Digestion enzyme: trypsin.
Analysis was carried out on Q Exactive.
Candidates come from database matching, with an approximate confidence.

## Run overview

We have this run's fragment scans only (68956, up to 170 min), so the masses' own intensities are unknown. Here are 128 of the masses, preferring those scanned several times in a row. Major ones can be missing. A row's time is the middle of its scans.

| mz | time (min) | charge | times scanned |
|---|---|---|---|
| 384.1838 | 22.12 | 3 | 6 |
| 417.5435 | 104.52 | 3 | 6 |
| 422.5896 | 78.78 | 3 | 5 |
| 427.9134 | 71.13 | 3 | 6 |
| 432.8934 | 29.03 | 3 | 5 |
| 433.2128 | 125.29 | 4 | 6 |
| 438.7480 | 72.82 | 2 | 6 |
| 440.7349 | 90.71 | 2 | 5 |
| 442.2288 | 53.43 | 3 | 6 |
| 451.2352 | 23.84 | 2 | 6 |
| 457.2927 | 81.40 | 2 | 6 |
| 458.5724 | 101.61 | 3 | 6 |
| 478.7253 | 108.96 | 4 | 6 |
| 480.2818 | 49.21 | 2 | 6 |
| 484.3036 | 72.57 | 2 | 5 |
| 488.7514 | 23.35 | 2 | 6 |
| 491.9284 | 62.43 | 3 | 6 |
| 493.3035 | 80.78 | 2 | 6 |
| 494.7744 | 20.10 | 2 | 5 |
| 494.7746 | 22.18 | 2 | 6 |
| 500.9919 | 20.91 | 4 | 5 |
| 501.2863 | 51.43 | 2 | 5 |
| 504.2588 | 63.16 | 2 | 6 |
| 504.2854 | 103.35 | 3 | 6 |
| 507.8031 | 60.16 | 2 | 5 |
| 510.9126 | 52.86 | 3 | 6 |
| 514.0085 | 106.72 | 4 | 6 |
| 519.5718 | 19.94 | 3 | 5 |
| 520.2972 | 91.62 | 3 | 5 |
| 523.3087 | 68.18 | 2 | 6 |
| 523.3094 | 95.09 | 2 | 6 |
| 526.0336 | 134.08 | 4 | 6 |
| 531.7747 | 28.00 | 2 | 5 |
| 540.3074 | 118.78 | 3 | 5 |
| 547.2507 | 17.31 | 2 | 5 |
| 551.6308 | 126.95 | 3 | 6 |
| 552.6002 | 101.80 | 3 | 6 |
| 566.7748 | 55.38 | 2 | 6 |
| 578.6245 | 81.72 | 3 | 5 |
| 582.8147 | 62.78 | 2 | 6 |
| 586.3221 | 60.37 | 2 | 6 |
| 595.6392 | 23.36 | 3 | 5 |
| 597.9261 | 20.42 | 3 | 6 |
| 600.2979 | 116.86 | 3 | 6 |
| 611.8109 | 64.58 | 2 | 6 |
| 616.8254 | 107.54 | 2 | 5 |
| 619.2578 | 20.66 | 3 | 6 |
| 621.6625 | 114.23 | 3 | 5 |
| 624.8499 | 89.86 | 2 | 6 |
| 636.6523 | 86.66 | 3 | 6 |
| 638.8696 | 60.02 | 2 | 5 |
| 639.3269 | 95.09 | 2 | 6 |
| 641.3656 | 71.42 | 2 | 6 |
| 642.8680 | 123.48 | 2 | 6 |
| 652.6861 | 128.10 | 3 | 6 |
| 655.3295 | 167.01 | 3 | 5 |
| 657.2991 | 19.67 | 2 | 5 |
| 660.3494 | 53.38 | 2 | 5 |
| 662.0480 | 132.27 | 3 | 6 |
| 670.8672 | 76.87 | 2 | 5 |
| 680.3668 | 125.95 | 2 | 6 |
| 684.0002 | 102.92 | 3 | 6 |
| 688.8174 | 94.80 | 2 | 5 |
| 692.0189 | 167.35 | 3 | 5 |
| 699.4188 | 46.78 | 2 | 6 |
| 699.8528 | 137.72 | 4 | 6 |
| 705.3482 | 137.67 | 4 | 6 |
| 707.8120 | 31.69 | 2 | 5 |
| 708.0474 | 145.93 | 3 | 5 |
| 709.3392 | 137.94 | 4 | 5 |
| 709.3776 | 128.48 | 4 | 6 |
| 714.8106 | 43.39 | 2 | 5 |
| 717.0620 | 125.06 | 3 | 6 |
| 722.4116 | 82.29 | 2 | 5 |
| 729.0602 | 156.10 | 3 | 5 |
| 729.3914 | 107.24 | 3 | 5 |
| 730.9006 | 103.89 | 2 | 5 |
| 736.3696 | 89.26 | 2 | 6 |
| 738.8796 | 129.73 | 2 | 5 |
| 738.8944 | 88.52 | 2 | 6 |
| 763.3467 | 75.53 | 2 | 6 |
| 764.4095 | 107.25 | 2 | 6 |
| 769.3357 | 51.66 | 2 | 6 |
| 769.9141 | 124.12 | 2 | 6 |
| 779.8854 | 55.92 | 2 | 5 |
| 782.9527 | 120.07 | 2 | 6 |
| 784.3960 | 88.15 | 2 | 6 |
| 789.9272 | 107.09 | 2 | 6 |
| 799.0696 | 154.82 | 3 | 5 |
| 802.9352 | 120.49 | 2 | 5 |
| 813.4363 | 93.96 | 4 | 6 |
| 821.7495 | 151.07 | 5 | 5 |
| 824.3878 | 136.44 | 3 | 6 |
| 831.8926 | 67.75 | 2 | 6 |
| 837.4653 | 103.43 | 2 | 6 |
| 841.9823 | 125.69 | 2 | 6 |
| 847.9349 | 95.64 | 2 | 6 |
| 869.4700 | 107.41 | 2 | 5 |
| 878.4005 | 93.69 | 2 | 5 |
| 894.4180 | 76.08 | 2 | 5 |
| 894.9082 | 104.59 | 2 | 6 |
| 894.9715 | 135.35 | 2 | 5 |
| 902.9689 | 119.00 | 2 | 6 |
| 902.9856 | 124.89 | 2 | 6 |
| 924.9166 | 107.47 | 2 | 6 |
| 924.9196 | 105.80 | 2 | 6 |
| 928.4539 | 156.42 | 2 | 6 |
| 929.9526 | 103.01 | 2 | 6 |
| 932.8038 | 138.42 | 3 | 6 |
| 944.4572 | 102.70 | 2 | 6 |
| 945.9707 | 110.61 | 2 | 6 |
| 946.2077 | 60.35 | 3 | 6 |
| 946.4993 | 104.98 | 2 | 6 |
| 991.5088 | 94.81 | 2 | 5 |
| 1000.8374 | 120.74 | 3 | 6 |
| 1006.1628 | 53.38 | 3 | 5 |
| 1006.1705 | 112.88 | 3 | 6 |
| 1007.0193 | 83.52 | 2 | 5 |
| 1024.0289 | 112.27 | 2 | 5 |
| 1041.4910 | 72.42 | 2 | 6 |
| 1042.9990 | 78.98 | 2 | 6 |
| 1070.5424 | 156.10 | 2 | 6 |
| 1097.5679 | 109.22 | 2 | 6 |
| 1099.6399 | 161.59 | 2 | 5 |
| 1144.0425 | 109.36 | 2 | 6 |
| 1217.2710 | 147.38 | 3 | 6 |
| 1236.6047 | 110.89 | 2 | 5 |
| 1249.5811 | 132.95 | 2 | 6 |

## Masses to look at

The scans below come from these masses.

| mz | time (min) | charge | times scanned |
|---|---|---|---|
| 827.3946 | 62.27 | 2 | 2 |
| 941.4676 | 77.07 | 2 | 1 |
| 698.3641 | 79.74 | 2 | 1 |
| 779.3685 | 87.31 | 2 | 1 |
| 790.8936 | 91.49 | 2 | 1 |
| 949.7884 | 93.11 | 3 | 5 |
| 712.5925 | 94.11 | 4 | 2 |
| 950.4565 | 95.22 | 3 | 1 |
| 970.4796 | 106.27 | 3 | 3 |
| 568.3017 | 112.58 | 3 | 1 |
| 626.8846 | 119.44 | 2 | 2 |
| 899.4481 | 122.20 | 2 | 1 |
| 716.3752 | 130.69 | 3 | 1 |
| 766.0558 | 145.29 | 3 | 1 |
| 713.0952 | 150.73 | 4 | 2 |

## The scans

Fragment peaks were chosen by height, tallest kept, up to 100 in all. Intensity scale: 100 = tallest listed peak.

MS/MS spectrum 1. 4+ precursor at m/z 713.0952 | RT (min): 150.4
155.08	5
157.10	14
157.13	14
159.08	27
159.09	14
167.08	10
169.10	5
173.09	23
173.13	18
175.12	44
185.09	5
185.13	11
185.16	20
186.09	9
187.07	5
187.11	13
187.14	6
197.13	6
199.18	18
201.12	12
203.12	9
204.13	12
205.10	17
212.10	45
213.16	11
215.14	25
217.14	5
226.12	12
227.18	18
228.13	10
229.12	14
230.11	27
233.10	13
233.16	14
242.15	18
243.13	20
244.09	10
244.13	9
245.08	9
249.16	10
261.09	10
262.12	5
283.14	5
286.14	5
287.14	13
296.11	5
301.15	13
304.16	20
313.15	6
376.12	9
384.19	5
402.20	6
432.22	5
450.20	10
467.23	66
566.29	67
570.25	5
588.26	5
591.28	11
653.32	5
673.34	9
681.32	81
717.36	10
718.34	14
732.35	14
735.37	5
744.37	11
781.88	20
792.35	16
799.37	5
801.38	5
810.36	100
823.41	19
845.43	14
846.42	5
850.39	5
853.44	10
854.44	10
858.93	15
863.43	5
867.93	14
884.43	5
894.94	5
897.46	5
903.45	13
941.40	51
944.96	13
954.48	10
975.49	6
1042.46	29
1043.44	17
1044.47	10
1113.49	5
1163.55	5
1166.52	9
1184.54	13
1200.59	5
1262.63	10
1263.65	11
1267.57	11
Interpreted peaks: 175.12 y1, 304.16 y2, 467.23 y3, 566.29 y4, 681.32 y5, 810.36 y6, 850.39 y22³⁺, 159.08 b2, 230.11 b3, 301.15 b4, 402.20 b5, 588.26 b7, 732.35 b14²⁺, 781.88 b15²⁺, 867.93 b17²⁺, 287.14 y2-NH3, 450.20 y3-NH3, 792.35 y6-H2O, 212.10 b3-H2O, 283.14 b4-H2O, 384.19 b5-H2O, 570.25 b7-H2O, 823.41 b16-H2O²⁺, 858.93 b17-H2O²⁺, 155.08 AT-H2O internal, 173.09 AT internal, 173.13 VT-CO internal, 187.07 GE internal, 201.12 VT internal, 215.14 EI-CO internal, 226.12 AAT-H2O internal, 243.13 EI internal, 244.13 AAT internal, 245.08 ED internal, 262.12 FN internal
Shortlist:
- ASAATGEIKGH[+15.9949]YFNVTAGTM[+15.9949]EDVYER, very low

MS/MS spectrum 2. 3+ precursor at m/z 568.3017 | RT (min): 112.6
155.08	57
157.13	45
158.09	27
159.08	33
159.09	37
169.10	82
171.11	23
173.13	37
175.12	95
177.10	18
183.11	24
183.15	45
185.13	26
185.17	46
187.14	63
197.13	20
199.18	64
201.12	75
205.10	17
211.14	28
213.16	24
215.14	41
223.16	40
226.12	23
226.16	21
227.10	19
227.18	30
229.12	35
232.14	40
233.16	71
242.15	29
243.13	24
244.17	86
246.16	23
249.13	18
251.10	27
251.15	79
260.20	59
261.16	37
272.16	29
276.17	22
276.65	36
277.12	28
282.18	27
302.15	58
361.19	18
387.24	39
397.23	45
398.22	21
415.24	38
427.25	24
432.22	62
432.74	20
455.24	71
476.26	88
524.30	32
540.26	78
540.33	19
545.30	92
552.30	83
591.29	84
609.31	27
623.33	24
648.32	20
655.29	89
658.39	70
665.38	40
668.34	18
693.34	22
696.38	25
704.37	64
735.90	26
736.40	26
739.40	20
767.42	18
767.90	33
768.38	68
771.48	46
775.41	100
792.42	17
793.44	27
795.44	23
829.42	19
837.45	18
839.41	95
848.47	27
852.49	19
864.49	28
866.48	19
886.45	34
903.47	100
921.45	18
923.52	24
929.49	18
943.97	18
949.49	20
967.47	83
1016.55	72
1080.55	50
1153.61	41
Interpreted peaks: 175.12 y1, 246.16 y2, 540.26 y4, 655.29 y5, 768.38 y6, 839.41 y7, 967.47 y8, 1080.55 y9, 609.31 y10²⁺, 739.40 y12²⁺, 767.90 y13²⁺, 169.10 b2, 226.12 b3, 623.33 b6, 432.74 b8²⁺, 158.09 y1-NH3, 476.26 y4-CH4SO, 591.29 y5-CH4SO, 704.37 y6-CH4SO, 775.41 y7-CH4SO, 903.47 y8-CH4SO, 1016.55 y9-CH4SO, 1153.61 y10-CH4SO, 735.90 y13-CH4SO²⁺, 302.15 PGF internal, 398.22 FIH internal, 415.24 PGFI internal, 455.24 GFIH internal, 552.30 PGFIH internal, 665.38 PGFIHL internal, 736.40 y13-CH4SO²⁺ iso1
Shortlist:
- APGFIHLQALDFM[+15.9949]AR, high

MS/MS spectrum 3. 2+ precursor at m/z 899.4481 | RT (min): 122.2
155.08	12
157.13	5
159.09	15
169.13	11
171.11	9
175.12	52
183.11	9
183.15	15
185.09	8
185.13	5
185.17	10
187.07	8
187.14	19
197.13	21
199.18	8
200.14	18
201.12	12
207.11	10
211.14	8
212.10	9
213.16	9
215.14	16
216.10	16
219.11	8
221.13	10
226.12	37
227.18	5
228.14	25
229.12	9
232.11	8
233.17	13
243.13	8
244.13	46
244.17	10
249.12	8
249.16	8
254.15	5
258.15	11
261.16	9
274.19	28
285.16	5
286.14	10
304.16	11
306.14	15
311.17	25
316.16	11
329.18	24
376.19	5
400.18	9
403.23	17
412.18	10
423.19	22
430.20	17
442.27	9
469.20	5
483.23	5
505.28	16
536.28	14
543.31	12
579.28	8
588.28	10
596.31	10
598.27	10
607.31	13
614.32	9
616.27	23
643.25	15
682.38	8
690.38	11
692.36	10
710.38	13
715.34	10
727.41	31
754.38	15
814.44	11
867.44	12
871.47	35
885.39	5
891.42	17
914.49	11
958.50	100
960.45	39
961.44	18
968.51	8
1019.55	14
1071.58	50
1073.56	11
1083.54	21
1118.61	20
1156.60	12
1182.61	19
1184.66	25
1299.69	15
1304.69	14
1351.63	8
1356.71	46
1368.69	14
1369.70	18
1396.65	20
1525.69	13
Interpreted peaks: no ion series assigned
Shortlist: no peptide assigned

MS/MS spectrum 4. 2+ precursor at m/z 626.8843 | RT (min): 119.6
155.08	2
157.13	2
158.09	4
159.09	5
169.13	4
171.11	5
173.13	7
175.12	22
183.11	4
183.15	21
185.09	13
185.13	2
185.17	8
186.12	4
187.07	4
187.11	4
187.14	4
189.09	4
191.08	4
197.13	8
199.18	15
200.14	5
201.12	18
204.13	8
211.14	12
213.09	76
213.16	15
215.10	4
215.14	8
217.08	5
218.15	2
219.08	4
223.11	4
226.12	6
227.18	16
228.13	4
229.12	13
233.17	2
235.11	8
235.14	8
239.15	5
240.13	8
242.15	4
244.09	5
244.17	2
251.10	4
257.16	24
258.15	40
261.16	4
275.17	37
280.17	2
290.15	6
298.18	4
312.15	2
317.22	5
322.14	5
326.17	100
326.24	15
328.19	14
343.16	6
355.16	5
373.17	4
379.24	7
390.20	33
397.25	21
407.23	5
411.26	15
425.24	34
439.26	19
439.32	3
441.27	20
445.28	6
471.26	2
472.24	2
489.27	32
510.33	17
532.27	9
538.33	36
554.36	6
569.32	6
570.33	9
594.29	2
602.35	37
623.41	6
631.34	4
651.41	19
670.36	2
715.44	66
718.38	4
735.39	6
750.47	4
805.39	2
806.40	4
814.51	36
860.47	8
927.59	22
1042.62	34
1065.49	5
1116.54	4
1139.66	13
Interpreted peaks: 275.17 y2, 390.20 y3, 489.27 y4, 602.35 y5, 715.44 y6, 814.51 y7, 927.59 y8, 1042.62 y9, 1139.66 y10, 570.33 y10²⁺, 211.14 b2, 326.17 b3, 439.26 b4, 538.33 b5, 651.41 b6, 257.16 y2-H2O, 258.15 y2-NH3, 373.17 y3-NH3, 471.26 y4-H2O, 472.24 y4-NH3, 183.15 a2, 298.18 a3, 411.26 a4, 510.33 a5, 623.41 a6, 185.09 PD-CO internal, 185.17 LV-CO internal, 187.11 VD-CO internal, 199.18 LI-CO internal, 201.12 DL-CO internal, 213.09 PD internal, 213.16 LV internal, 215.10 VD internal, 227.18 LI internal, 229.12 DL internal, 244.09 DQ internal, 326.24 LVL internal, 328.19 DLV internal, 343.16 VDQ internal, 425.24 PDLV internal, 441.27 DLVL internal
Shortlist:
- LPDLVLIVDQK, high

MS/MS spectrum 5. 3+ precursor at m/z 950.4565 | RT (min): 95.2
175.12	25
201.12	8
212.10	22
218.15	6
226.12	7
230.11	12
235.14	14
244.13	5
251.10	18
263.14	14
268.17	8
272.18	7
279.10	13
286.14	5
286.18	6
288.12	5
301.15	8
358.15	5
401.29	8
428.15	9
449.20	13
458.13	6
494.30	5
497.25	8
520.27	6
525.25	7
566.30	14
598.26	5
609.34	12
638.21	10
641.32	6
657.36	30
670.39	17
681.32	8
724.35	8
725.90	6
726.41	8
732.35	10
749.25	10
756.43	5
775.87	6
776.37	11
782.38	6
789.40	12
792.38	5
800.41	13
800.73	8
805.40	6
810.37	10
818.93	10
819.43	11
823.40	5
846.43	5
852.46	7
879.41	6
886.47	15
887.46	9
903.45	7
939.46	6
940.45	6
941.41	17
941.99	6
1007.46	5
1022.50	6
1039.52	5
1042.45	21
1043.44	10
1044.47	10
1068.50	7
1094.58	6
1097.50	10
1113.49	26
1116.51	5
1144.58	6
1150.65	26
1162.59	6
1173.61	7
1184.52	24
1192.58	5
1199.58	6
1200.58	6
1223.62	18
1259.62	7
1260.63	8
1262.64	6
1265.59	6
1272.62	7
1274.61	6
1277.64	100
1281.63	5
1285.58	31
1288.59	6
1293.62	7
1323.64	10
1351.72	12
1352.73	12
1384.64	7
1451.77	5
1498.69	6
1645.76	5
Interpreted peaks: 175.12 y1, 566.30 y4, 681.32 y5, 810.37 y6, 230.11 b3, 301.15 b4, 886.47 b10, 1039.52 b11, 520.27 b11²⁺, 732.35 b14²⁺, 212.10 b3-H2O, 1022.50 b11-NH3, 823.40 b16-H2O²⁺
Shortlist:
- ASAATGEIKGH[+15.9949]YFNVTAGTM[+15.9949]EDVYER, very low

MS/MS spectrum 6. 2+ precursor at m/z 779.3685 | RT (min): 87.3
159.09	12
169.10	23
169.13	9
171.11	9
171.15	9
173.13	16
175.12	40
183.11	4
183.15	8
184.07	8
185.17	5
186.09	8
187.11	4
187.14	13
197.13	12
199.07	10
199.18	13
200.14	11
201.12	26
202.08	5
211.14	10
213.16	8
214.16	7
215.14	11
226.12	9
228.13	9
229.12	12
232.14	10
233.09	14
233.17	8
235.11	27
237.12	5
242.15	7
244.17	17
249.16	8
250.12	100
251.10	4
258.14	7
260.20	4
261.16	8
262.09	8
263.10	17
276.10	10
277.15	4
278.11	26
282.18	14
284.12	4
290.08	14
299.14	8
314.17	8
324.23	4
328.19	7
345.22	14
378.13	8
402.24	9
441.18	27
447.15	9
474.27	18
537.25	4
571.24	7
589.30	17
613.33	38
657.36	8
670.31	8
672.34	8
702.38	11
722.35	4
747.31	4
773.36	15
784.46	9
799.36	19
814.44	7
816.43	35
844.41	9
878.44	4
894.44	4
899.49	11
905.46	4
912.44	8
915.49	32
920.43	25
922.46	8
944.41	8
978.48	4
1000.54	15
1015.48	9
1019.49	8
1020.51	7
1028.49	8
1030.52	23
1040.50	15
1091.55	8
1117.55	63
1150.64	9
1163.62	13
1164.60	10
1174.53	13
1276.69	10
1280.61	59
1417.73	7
Interpreted peaks: 175.12 y1, 232.14 y2, 345.22 y3, 474.27 y4, 589.30 y5, 702.38 y6, 816.43 y7, 915.49 y8, 1030.52 y9, 1117.55 y10, 1280.61 y11, 722.35 y12²⁺, 278.11 b2, 441.18 b3, 250.12 a2
Shortlist:
- NYYSDVNIDEIGR, high

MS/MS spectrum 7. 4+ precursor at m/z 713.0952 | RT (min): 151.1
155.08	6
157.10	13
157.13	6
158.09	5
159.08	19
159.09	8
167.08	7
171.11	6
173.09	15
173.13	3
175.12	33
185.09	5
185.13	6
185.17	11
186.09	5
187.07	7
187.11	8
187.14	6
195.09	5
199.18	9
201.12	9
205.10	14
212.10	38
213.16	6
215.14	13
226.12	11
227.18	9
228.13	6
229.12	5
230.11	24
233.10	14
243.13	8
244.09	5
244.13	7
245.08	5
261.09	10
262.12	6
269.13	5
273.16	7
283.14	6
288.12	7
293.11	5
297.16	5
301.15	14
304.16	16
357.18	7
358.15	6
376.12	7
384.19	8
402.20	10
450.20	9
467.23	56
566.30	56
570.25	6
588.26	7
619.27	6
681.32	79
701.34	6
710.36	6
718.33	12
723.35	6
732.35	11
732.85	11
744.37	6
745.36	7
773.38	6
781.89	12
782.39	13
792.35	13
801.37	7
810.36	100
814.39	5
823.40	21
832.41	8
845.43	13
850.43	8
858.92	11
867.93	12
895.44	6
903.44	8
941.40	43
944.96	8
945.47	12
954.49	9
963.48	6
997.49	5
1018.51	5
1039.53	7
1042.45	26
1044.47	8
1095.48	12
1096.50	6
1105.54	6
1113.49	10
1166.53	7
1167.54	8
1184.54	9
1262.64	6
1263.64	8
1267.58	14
Interpreted peaks: 175.12 y1, 304.16 y2, 467.23 y3, 566.30 y4, 681.32 y5, 810.36 y6, 159.08 b2, 230.11 b3, 301.15 b4, 402.20 b5, 588.26 b7, 701.34 b8, 1039.53 b11, 732.35 b14²⁺, 781.89 b15²⁺, 832.41 b16²⁺, 867.93 b17²⁺, 158.09 y1-NH3, 450.20 y3-NH3, 792.35 y6-H2O, 212.10 b3-H2O, 283.14 b4-H2O, 384.19 b5-H2O, 570.25 b7-H2O, 723.35 b14-H2O²⁺, 823.40 b16-H2O²⁺, 858.92 b17-H2O²⁺, 273.16 a4, 155.08 AT-H2O internal, 173.09 AT internal, 173.13 VT-CO internal, 187.07 GE internal, 201.12 VT internal, 215.14 EI-CO internal, 226.12 AAT-H2O internal, 243.13 EI internal, 244.13 AAT internal, 245.08 ED internal, 262.12 FN internal, 288.12 TGE internal, 293.11 YE internal, 732.85 b14²⁺ iso1, 782.39 b15²⁺ iso1
Shortlist:
- ASAATGEIKGH[+15.9949]YFNVTAGTM[+15.9949]EDVYER, very low

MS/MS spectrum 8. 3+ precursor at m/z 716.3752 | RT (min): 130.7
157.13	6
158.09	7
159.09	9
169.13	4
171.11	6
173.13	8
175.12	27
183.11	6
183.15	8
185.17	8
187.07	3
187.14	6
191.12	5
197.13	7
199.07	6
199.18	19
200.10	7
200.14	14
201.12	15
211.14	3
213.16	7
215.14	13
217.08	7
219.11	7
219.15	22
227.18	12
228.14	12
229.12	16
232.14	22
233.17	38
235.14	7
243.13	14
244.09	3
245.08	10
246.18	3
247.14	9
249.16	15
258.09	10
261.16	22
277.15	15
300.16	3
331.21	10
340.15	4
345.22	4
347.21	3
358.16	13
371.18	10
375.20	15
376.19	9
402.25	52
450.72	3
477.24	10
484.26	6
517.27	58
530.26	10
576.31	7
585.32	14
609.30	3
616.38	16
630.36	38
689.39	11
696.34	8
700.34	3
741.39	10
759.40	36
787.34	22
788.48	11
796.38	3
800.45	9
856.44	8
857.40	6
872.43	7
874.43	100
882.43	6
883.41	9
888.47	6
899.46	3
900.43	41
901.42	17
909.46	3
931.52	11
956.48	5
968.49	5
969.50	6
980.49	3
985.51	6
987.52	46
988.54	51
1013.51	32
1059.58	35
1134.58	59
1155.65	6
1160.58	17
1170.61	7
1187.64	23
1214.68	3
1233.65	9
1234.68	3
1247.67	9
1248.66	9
Interpreted peaks: 175.12 y1, 232.14 y2, 331.21 y3, 402.25 y4, 517.27 y5, 630.36 y6, 759.40 y7, 874.43 y8, 987.52 y9, 1134.58 y10, 1247.67 y11, 200.14 b2, 530.26 b5, 787.34 b7, 900.43 b8, 450.72 b8²⁺, 1013.51 b9, 1160.58 b10, 158.09 y1-NH3, 741.39 y7-H2O, 857.40 y8-NH3, 969.50 y9-H2O, 183.11 b2-NH3, 609.30 b6-H2O, 872.43 a8, 985.51 a9, 171.11 AV internal, 187.07 DA internal, 199.18 II-CO internal, 201.12 ID-CO internal, 215.14 EI-CO internal, 217.08 DE-CO internal, 227.18 II internal, 228.14 AVG internal, 229.12 ID internal, 233.17 IF-CO internal, 243.13 EI internal, 244.09 EN internal, 245.08 DE internal, 258.09 PC[+57.0215] internal, 261.16 IF internal, 300.16 IDA internal, 340.15 IDE-H2O internal, 358.16 IDE internal, 371.18 PC[+57.0215]I internal, 376.19 FID internal, 484.26 PC[+57.0215]II internal
Shortlist:
- AKENSPC[+57.0215]IIFIDEIDAVGR, high

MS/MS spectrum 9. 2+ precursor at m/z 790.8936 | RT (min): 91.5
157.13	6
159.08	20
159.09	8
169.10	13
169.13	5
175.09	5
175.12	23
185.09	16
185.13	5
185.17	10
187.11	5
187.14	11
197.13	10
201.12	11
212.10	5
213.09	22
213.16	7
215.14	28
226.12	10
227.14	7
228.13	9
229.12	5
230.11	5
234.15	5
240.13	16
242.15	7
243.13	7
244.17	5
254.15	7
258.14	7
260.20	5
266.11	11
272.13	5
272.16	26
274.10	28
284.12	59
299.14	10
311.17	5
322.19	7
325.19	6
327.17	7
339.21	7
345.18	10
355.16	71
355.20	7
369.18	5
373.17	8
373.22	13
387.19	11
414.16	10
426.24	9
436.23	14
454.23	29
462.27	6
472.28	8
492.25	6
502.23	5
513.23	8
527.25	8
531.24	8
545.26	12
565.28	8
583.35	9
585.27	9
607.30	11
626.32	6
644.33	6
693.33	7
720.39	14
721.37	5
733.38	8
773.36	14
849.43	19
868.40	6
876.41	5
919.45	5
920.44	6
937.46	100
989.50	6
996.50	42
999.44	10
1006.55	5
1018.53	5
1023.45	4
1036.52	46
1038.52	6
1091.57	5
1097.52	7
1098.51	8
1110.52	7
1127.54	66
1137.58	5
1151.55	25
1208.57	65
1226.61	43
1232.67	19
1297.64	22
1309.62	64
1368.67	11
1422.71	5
Interpreted peaks: 607.30 y5, 720.39 y6, 849.43 y7, 996.50 y8, 1127.54 y9, 1226.61 y10, 1297.64 y11, 1368.67 y12, 733.38 y13²⁺, 213.09 b2, 284.12 b3, 355.16 b4, 454.23 b5, 585.27 b6, 266.11 b3-H2O, 185.09 a2, 327.17 a4, 426.24 a5, 240.13 PAA internal, 242.15 AAV internal, 339.21 PAAV internal
Shortlist:
- DPAAVMFEINSCRK, high

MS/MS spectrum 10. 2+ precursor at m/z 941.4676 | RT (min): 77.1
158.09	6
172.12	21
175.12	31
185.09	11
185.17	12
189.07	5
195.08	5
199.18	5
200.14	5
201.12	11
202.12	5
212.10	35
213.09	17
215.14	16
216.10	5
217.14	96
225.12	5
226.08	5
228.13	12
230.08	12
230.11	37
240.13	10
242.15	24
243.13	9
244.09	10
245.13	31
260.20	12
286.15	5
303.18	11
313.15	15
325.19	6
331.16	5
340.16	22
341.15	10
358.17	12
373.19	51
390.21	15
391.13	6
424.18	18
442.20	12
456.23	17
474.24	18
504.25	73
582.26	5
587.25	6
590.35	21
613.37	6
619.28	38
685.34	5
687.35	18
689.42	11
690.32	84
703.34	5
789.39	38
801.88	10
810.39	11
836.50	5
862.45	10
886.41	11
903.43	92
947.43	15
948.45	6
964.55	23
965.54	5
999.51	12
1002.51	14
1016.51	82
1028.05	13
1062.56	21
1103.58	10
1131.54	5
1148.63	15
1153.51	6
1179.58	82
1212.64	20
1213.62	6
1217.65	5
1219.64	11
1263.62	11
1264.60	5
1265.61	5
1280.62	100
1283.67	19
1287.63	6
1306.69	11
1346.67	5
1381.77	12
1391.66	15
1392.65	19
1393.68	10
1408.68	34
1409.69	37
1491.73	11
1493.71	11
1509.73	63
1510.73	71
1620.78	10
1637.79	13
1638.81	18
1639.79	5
Interpreted peaks: 175.12 y1, 303.18 y3, 390.21 y4, 504.25 y5, 619.28 y6, 690.32 y7, 789.39 y8, 903.43 y9, 1016.51 y10, 1179.58 y11, 1280.62 y12, 1408.68 y13, 1509.73 y14, 1637.79 y15, 245.13 b2, 373.19 b3, 474.24 b4, 703.34 b6, 158.09 y1-NH3, 286.15 y3-NH3, 886.41 y9-NH3, 1391.66 y13-NH3, 1491.73 y14-H2O, 810.39 y15-H2O²⁺, 456.23 b4-H2O, 685.34 b6-H2O, 217.14 a2, 200.14 LN-CO internal, 202.12 QT-CO internal, 212.10 QT-H2O internal, 216.10 SGA internal, 228.13 LN internal, 230.08 DN internal, 230.11 QT internal, 242.15 IQ internal, 313.15 TQT-H2O internal, 331.16 TQT internal, 340.16 QTQ-H2O internal, 358.17 QTQ internal, 1392.65 y13-NH3 iso1, 1409.69 y13 iso1, 1510.73 y14 iso1
Shortlist:
- MIQTQTYLNVADNSGAR, high

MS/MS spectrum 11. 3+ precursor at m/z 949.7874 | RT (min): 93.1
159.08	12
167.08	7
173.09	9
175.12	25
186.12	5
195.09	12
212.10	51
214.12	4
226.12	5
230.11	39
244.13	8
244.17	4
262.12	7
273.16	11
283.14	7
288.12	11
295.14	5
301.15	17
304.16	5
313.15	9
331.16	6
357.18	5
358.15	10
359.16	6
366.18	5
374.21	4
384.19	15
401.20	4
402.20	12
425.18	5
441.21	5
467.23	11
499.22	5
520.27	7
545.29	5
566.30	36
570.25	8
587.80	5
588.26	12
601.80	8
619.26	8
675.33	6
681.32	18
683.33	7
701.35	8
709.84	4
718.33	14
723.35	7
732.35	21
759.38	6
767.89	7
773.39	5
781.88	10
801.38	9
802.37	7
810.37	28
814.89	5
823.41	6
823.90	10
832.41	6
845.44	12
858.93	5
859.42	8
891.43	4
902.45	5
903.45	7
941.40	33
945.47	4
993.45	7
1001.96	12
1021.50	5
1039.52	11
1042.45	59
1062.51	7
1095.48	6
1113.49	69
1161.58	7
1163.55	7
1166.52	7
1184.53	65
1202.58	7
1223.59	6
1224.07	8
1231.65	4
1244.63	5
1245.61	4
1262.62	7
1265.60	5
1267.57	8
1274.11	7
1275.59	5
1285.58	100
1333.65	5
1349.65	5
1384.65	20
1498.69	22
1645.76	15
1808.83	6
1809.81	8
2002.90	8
Interpreted peaks: 175.12 y1, 304.16 y2, 467.23 y3, 566.30 y4, 681.32 y5, 810.37 y6, 941.40 y7, 1042.45 y8, 159.08 b2, 230.11 b3, 301.15 b4, 402.20 b5, 588.26 b7, 701.35 b8, 903.45 b18²⁺, 212.10 b3-H2O, 283.14 b4-H2O, 384.19 b5-H2O, 441.21 b6-H2O, 570.25 b7-H2O, 683.33 b8-H2O, 273.16 a4, 374.21 a5, 226.12 AAT-H2O internal, 244.13 AAT internal, 288.12 TGE internal, 331.16 SAAT internal, 359.16 ATGE internal, 401.20 TGEI internal, 425.18 YFN internal
Shortlist:
- ASAATGEIK[+14.0157]GH[+15.9949]YFNVTAGTMEDVYER, low

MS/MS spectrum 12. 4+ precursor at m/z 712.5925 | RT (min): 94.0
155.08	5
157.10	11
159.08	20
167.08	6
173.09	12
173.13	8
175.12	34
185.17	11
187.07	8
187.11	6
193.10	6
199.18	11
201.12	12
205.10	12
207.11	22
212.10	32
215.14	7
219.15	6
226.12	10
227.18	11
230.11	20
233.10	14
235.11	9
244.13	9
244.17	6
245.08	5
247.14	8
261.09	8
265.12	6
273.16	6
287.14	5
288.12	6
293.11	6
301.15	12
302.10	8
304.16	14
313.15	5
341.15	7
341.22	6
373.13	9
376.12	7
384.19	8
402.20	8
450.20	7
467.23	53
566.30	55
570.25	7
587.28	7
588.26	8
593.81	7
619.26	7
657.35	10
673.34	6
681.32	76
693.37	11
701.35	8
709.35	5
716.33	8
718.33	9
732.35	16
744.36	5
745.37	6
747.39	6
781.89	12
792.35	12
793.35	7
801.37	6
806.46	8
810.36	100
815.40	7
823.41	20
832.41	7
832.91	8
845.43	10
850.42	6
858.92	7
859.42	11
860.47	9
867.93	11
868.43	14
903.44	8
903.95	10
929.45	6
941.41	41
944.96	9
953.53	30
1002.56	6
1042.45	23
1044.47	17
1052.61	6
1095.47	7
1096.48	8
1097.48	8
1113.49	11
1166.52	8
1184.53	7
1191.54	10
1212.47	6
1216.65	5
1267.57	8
Interpreted peaks: 175.12 y1, 304.16 y2, 467.23 y3, 566.30 y4, 681.32 y5, 810.36 y6, 941.41 y7, 1042.45 y8, 159.08 b2, 230.11 b3, 301.15 b4, 402.20 b5, 588.26 b7, 701.35 b8, 903.44 b18²⁺, 287.14 y2-NH3, 450.20 y3-NH3, 792.35 y6-H2O, 212.10 b3-H2O, 384.19 b5-H2O, 570.25 b7-H2O, 673.34 b13-H2O²⁺, 944.96 b19-H2O²⁺, 273.16 a4, 155.08 AT-H2O internal, 173.09 AT internal, 173.13 VT-CO internal, 187.07 GE internal, 201.12 VT internal, 205.10 TM-CO internal, 226.12 AAT-H2O internal, 233.10 TM internal, 244.13 AAT internal, 245.08 ED internal, 261.09 ME internal, 265.12 YE-CO internal, 288.12 TGE internal, 293.11 YE internal, 376.12 MED internal, 903.95 b18²⁺ iso1
Shortlist:
- ASAATGEIK[+14.0157]GH[+15.9949]YFNVTAGTMEDVYER, low

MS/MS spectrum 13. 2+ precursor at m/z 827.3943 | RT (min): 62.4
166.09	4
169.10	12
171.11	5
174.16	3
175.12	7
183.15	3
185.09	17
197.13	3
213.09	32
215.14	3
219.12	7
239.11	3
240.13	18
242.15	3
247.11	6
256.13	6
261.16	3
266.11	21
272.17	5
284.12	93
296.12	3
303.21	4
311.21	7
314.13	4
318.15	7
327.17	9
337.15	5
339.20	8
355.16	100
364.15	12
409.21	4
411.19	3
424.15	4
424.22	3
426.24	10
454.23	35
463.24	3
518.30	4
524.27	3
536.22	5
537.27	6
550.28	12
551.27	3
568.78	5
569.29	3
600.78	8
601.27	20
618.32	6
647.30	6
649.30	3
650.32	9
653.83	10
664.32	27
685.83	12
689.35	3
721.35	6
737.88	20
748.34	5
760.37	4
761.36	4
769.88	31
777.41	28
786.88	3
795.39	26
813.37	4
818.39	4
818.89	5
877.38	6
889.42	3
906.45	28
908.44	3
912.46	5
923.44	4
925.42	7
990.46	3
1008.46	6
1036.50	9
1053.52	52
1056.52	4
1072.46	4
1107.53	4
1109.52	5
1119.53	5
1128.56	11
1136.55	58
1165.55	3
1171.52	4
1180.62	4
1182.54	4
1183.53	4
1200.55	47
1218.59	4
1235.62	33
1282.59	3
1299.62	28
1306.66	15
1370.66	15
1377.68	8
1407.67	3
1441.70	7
Interpreted peaks: no ion series assigned
Shortlist: unassigned

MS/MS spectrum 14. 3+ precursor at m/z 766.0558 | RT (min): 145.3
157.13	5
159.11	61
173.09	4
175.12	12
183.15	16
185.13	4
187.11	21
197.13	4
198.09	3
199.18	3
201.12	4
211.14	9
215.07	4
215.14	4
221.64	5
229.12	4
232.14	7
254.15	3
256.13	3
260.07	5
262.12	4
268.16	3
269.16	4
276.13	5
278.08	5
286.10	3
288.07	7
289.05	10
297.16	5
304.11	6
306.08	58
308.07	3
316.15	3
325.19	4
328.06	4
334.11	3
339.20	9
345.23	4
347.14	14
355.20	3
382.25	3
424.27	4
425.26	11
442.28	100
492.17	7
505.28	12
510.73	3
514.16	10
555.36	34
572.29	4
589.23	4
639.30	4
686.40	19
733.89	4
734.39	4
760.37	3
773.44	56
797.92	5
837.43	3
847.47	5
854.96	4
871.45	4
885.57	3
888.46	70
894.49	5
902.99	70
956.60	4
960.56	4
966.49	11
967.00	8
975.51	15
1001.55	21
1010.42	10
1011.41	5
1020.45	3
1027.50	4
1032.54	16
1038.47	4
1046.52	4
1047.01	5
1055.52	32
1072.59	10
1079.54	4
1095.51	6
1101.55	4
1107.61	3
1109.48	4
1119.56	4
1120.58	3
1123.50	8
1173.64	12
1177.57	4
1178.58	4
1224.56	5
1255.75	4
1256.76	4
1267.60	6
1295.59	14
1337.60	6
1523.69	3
Interpreted peaks: 175.12 y1, 232.14 y2, 345.23 y3, 442.28 y4, 221.64 y4²⁺, 555.36 y5, 773.44 y7, 888.46 y8, 1001.55 y9, 975.51 y18²⁺, 1055.52 y19²⁺, 187.11 b2, 347.14 b3, 1295.59 b12, 1523.69 b14, 424.27 y4-H2O, 1046.52 y19-H2O²⁺, 1047.01 y19-NH3²⁺, 159.11 a2, 1267.60 a12, 760.37 prec-NH3³⁺, 183.15 PI-CO internal, 197.13 IT-H2O internal, 201.12 SI internal, 211.14 PI internal, 215.14 IT internal, 229.12 ID internal, 268.16 PIG internal, 316.15 SID internal, 334.11 DAM[+15.9949] internal, 339.20 PIQ internal
Shortlist:
- SVC[+57.0215]EPIQTGITSIDAM[+15.9949]IPIGR plus a sodium ion in place of a proton (+21.982 Da), site not determined, fairly high

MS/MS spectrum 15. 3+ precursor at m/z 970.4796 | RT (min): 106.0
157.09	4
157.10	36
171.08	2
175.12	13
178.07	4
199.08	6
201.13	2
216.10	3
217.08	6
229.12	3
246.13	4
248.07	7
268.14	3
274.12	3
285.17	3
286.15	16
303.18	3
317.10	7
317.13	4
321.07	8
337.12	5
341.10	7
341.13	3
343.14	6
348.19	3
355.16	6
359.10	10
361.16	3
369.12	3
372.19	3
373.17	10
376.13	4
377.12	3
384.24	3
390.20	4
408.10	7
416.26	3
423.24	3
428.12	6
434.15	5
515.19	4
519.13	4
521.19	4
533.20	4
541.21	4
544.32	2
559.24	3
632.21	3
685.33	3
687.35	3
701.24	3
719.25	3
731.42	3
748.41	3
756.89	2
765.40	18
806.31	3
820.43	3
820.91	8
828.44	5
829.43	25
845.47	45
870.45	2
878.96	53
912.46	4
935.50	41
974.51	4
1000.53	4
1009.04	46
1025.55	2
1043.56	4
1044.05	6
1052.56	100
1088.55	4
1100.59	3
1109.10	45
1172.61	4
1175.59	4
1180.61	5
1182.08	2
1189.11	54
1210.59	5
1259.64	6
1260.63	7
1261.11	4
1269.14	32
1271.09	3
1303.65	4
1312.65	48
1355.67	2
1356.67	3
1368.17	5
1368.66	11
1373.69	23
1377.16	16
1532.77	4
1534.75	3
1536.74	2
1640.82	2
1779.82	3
Interpreted peaks: 303.18 y2, 416.26 y3, 544.32 y4, 748.41 y6, 845.47 y7, 423.24 y7²⁺, 974.51 y8, 1088.55 y9, 1175.59 y10, 1373.69 y12, 687.35 y12²⁺, 765.40 y13²⁺, 829.43 y14²⁺, 878.96 y15²⁺, 935.50 y16²⁺, 1009.04 y17²⁺, 1052.56 y18²⁺, 1109.10 y19²⁺, 1189.11 y20²⁺, 1269.14 y21²⁺, 1312.65 y22²⁺, 1377.16 y23²⁺, 373.17 b4, 533.20 b5, 806.31 b7, 1536.74 b13, 1368.17 b24²⁺, 285.17 y2-H2O, 828.44 y7-NH3, 1355.67 y12-H2O, 1356.67 y12-NH3, 756.89 y13-NH3²⁺, 1640.82 y14-NH3, 820.43 y14-H2O²⁺, 820.91 y14-NH3²⁺, 870.45 y15-NH3²⁺, 1000.53 y17-NH3²⁺, 1043.56 y18-H2O²⁺, 1044.05 y18-NH3²⁺, 1100.59 y19-NH3²⁺, 1180.61 y20-NH3²⁺, 1303.65 y22-H2O²⁺, 1368.66 y23-NH3²⁺, 355.16 b4-H2O, 515.19 b5-H2O, 217.08 ES internal, 248.07 SC[+57.0215] internal, 274.12 C[+57.0215]L internal, 321.07 C[+57.0215]C[+57.0215] internal, 348.19 LSF internal, 384.24 VQR internal, 408.10 SC[+57.0215]C[+57.0215] internal, 434.15 C[+57.0215]C[+57.0215]L internal, 521.19 SC[+57.0215]C[+57.0215]L internal
Shortlist:
- GVESC[+57.0215]C[+57.0215]LSFIVQRPTSNEPGFQLQR, high

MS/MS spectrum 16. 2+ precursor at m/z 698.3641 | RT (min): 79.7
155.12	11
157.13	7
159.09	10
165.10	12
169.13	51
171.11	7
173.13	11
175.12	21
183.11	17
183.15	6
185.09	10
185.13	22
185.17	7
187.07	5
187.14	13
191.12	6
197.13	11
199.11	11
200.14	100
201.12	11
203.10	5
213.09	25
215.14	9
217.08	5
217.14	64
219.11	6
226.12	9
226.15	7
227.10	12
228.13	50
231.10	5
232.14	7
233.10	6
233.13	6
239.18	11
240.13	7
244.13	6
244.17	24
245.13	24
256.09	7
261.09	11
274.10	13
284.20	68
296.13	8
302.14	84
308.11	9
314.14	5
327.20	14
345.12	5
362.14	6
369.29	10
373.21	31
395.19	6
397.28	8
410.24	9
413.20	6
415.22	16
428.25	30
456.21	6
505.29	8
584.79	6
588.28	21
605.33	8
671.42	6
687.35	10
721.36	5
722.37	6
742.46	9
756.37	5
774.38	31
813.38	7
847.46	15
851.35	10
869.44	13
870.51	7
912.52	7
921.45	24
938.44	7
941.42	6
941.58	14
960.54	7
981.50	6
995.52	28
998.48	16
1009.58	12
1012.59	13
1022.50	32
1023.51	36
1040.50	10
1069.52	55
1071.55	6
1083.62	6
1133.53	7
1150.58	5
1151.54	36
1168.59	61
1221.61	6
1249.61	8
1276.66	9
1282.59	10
Interpreted peaks: 373.21 y3, 847.46 y7, 998.48 y8, 1069.52 y9, 1168.59 y10, 584.79 y10²⁺, 228.13 b2, 327.20 b3, 813.38 b7, 1023.51 b9, 1249.61 b11, 415.22 y7-H2O²⁺, 1150.58 y10-H2O, 200.14 a2, 995.52 a9, 1221.61 a11, 284.20 IVA internal
Shortlist:
- NIVAEYTPLPEK plus a sodium ion in place of a proton (+21.982 Da), site not determined, fairly high

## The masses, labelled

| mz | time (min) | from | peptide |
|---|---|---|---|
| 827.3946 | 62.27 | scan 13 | unlabelled |
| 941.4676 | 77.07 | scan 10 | MIQTQTYLNVADNSGAR |
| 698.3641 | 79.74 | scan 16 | NIVAEYTPLPEK and a sodium ion in place of a proton (+21.982 Da), position not fixed by the fragments |
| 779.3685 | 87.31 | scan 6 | NYYSDVNIDEIGR |
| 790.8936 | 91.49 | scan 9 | DPAAVMFEINSCRK |
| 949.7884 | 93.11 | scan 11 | ASAATGEIK[+14.0157]GH[+15.9949]YFNVTAGTMEDVYER (only a guess) |
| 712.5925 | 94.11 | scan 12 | ASAATGEIK[+14.0157]GH[+15.9949]YFNVTAGTMEDVYER (only a guess) |
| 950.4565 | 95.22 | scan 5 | ASAATGEIKGH[+15.9949]YFNVTAGTM[+15.9949]EDVYER (only a guess) |
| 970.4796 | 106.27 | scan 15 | GVESC[+57.0215]C[+57.0215]LSFIVQRPTSNEPGFQLQR |
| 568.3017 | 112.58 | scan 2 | APGFIHLQALDFM[+15.9949]AR |
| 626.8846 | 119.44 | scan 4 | LPDLVLIVDQK |
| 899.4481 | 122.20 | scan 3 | unlabelled |
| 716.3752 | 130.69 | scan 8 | AKENSPC[+57.0215]IIFIDEIDAVGR |
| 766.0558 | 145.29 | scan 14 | SVC[+57.0215]EPIQTGITSIDAM[+15.9949]IPIGR with a sodium ion in place of a proton (+21.982 Da); the site is not settled |
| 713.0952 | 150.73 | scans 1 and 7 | ASAATGEIKGH[+15.9949]YFNVTAGTM[+15.9949]EDVYER (only a guess) |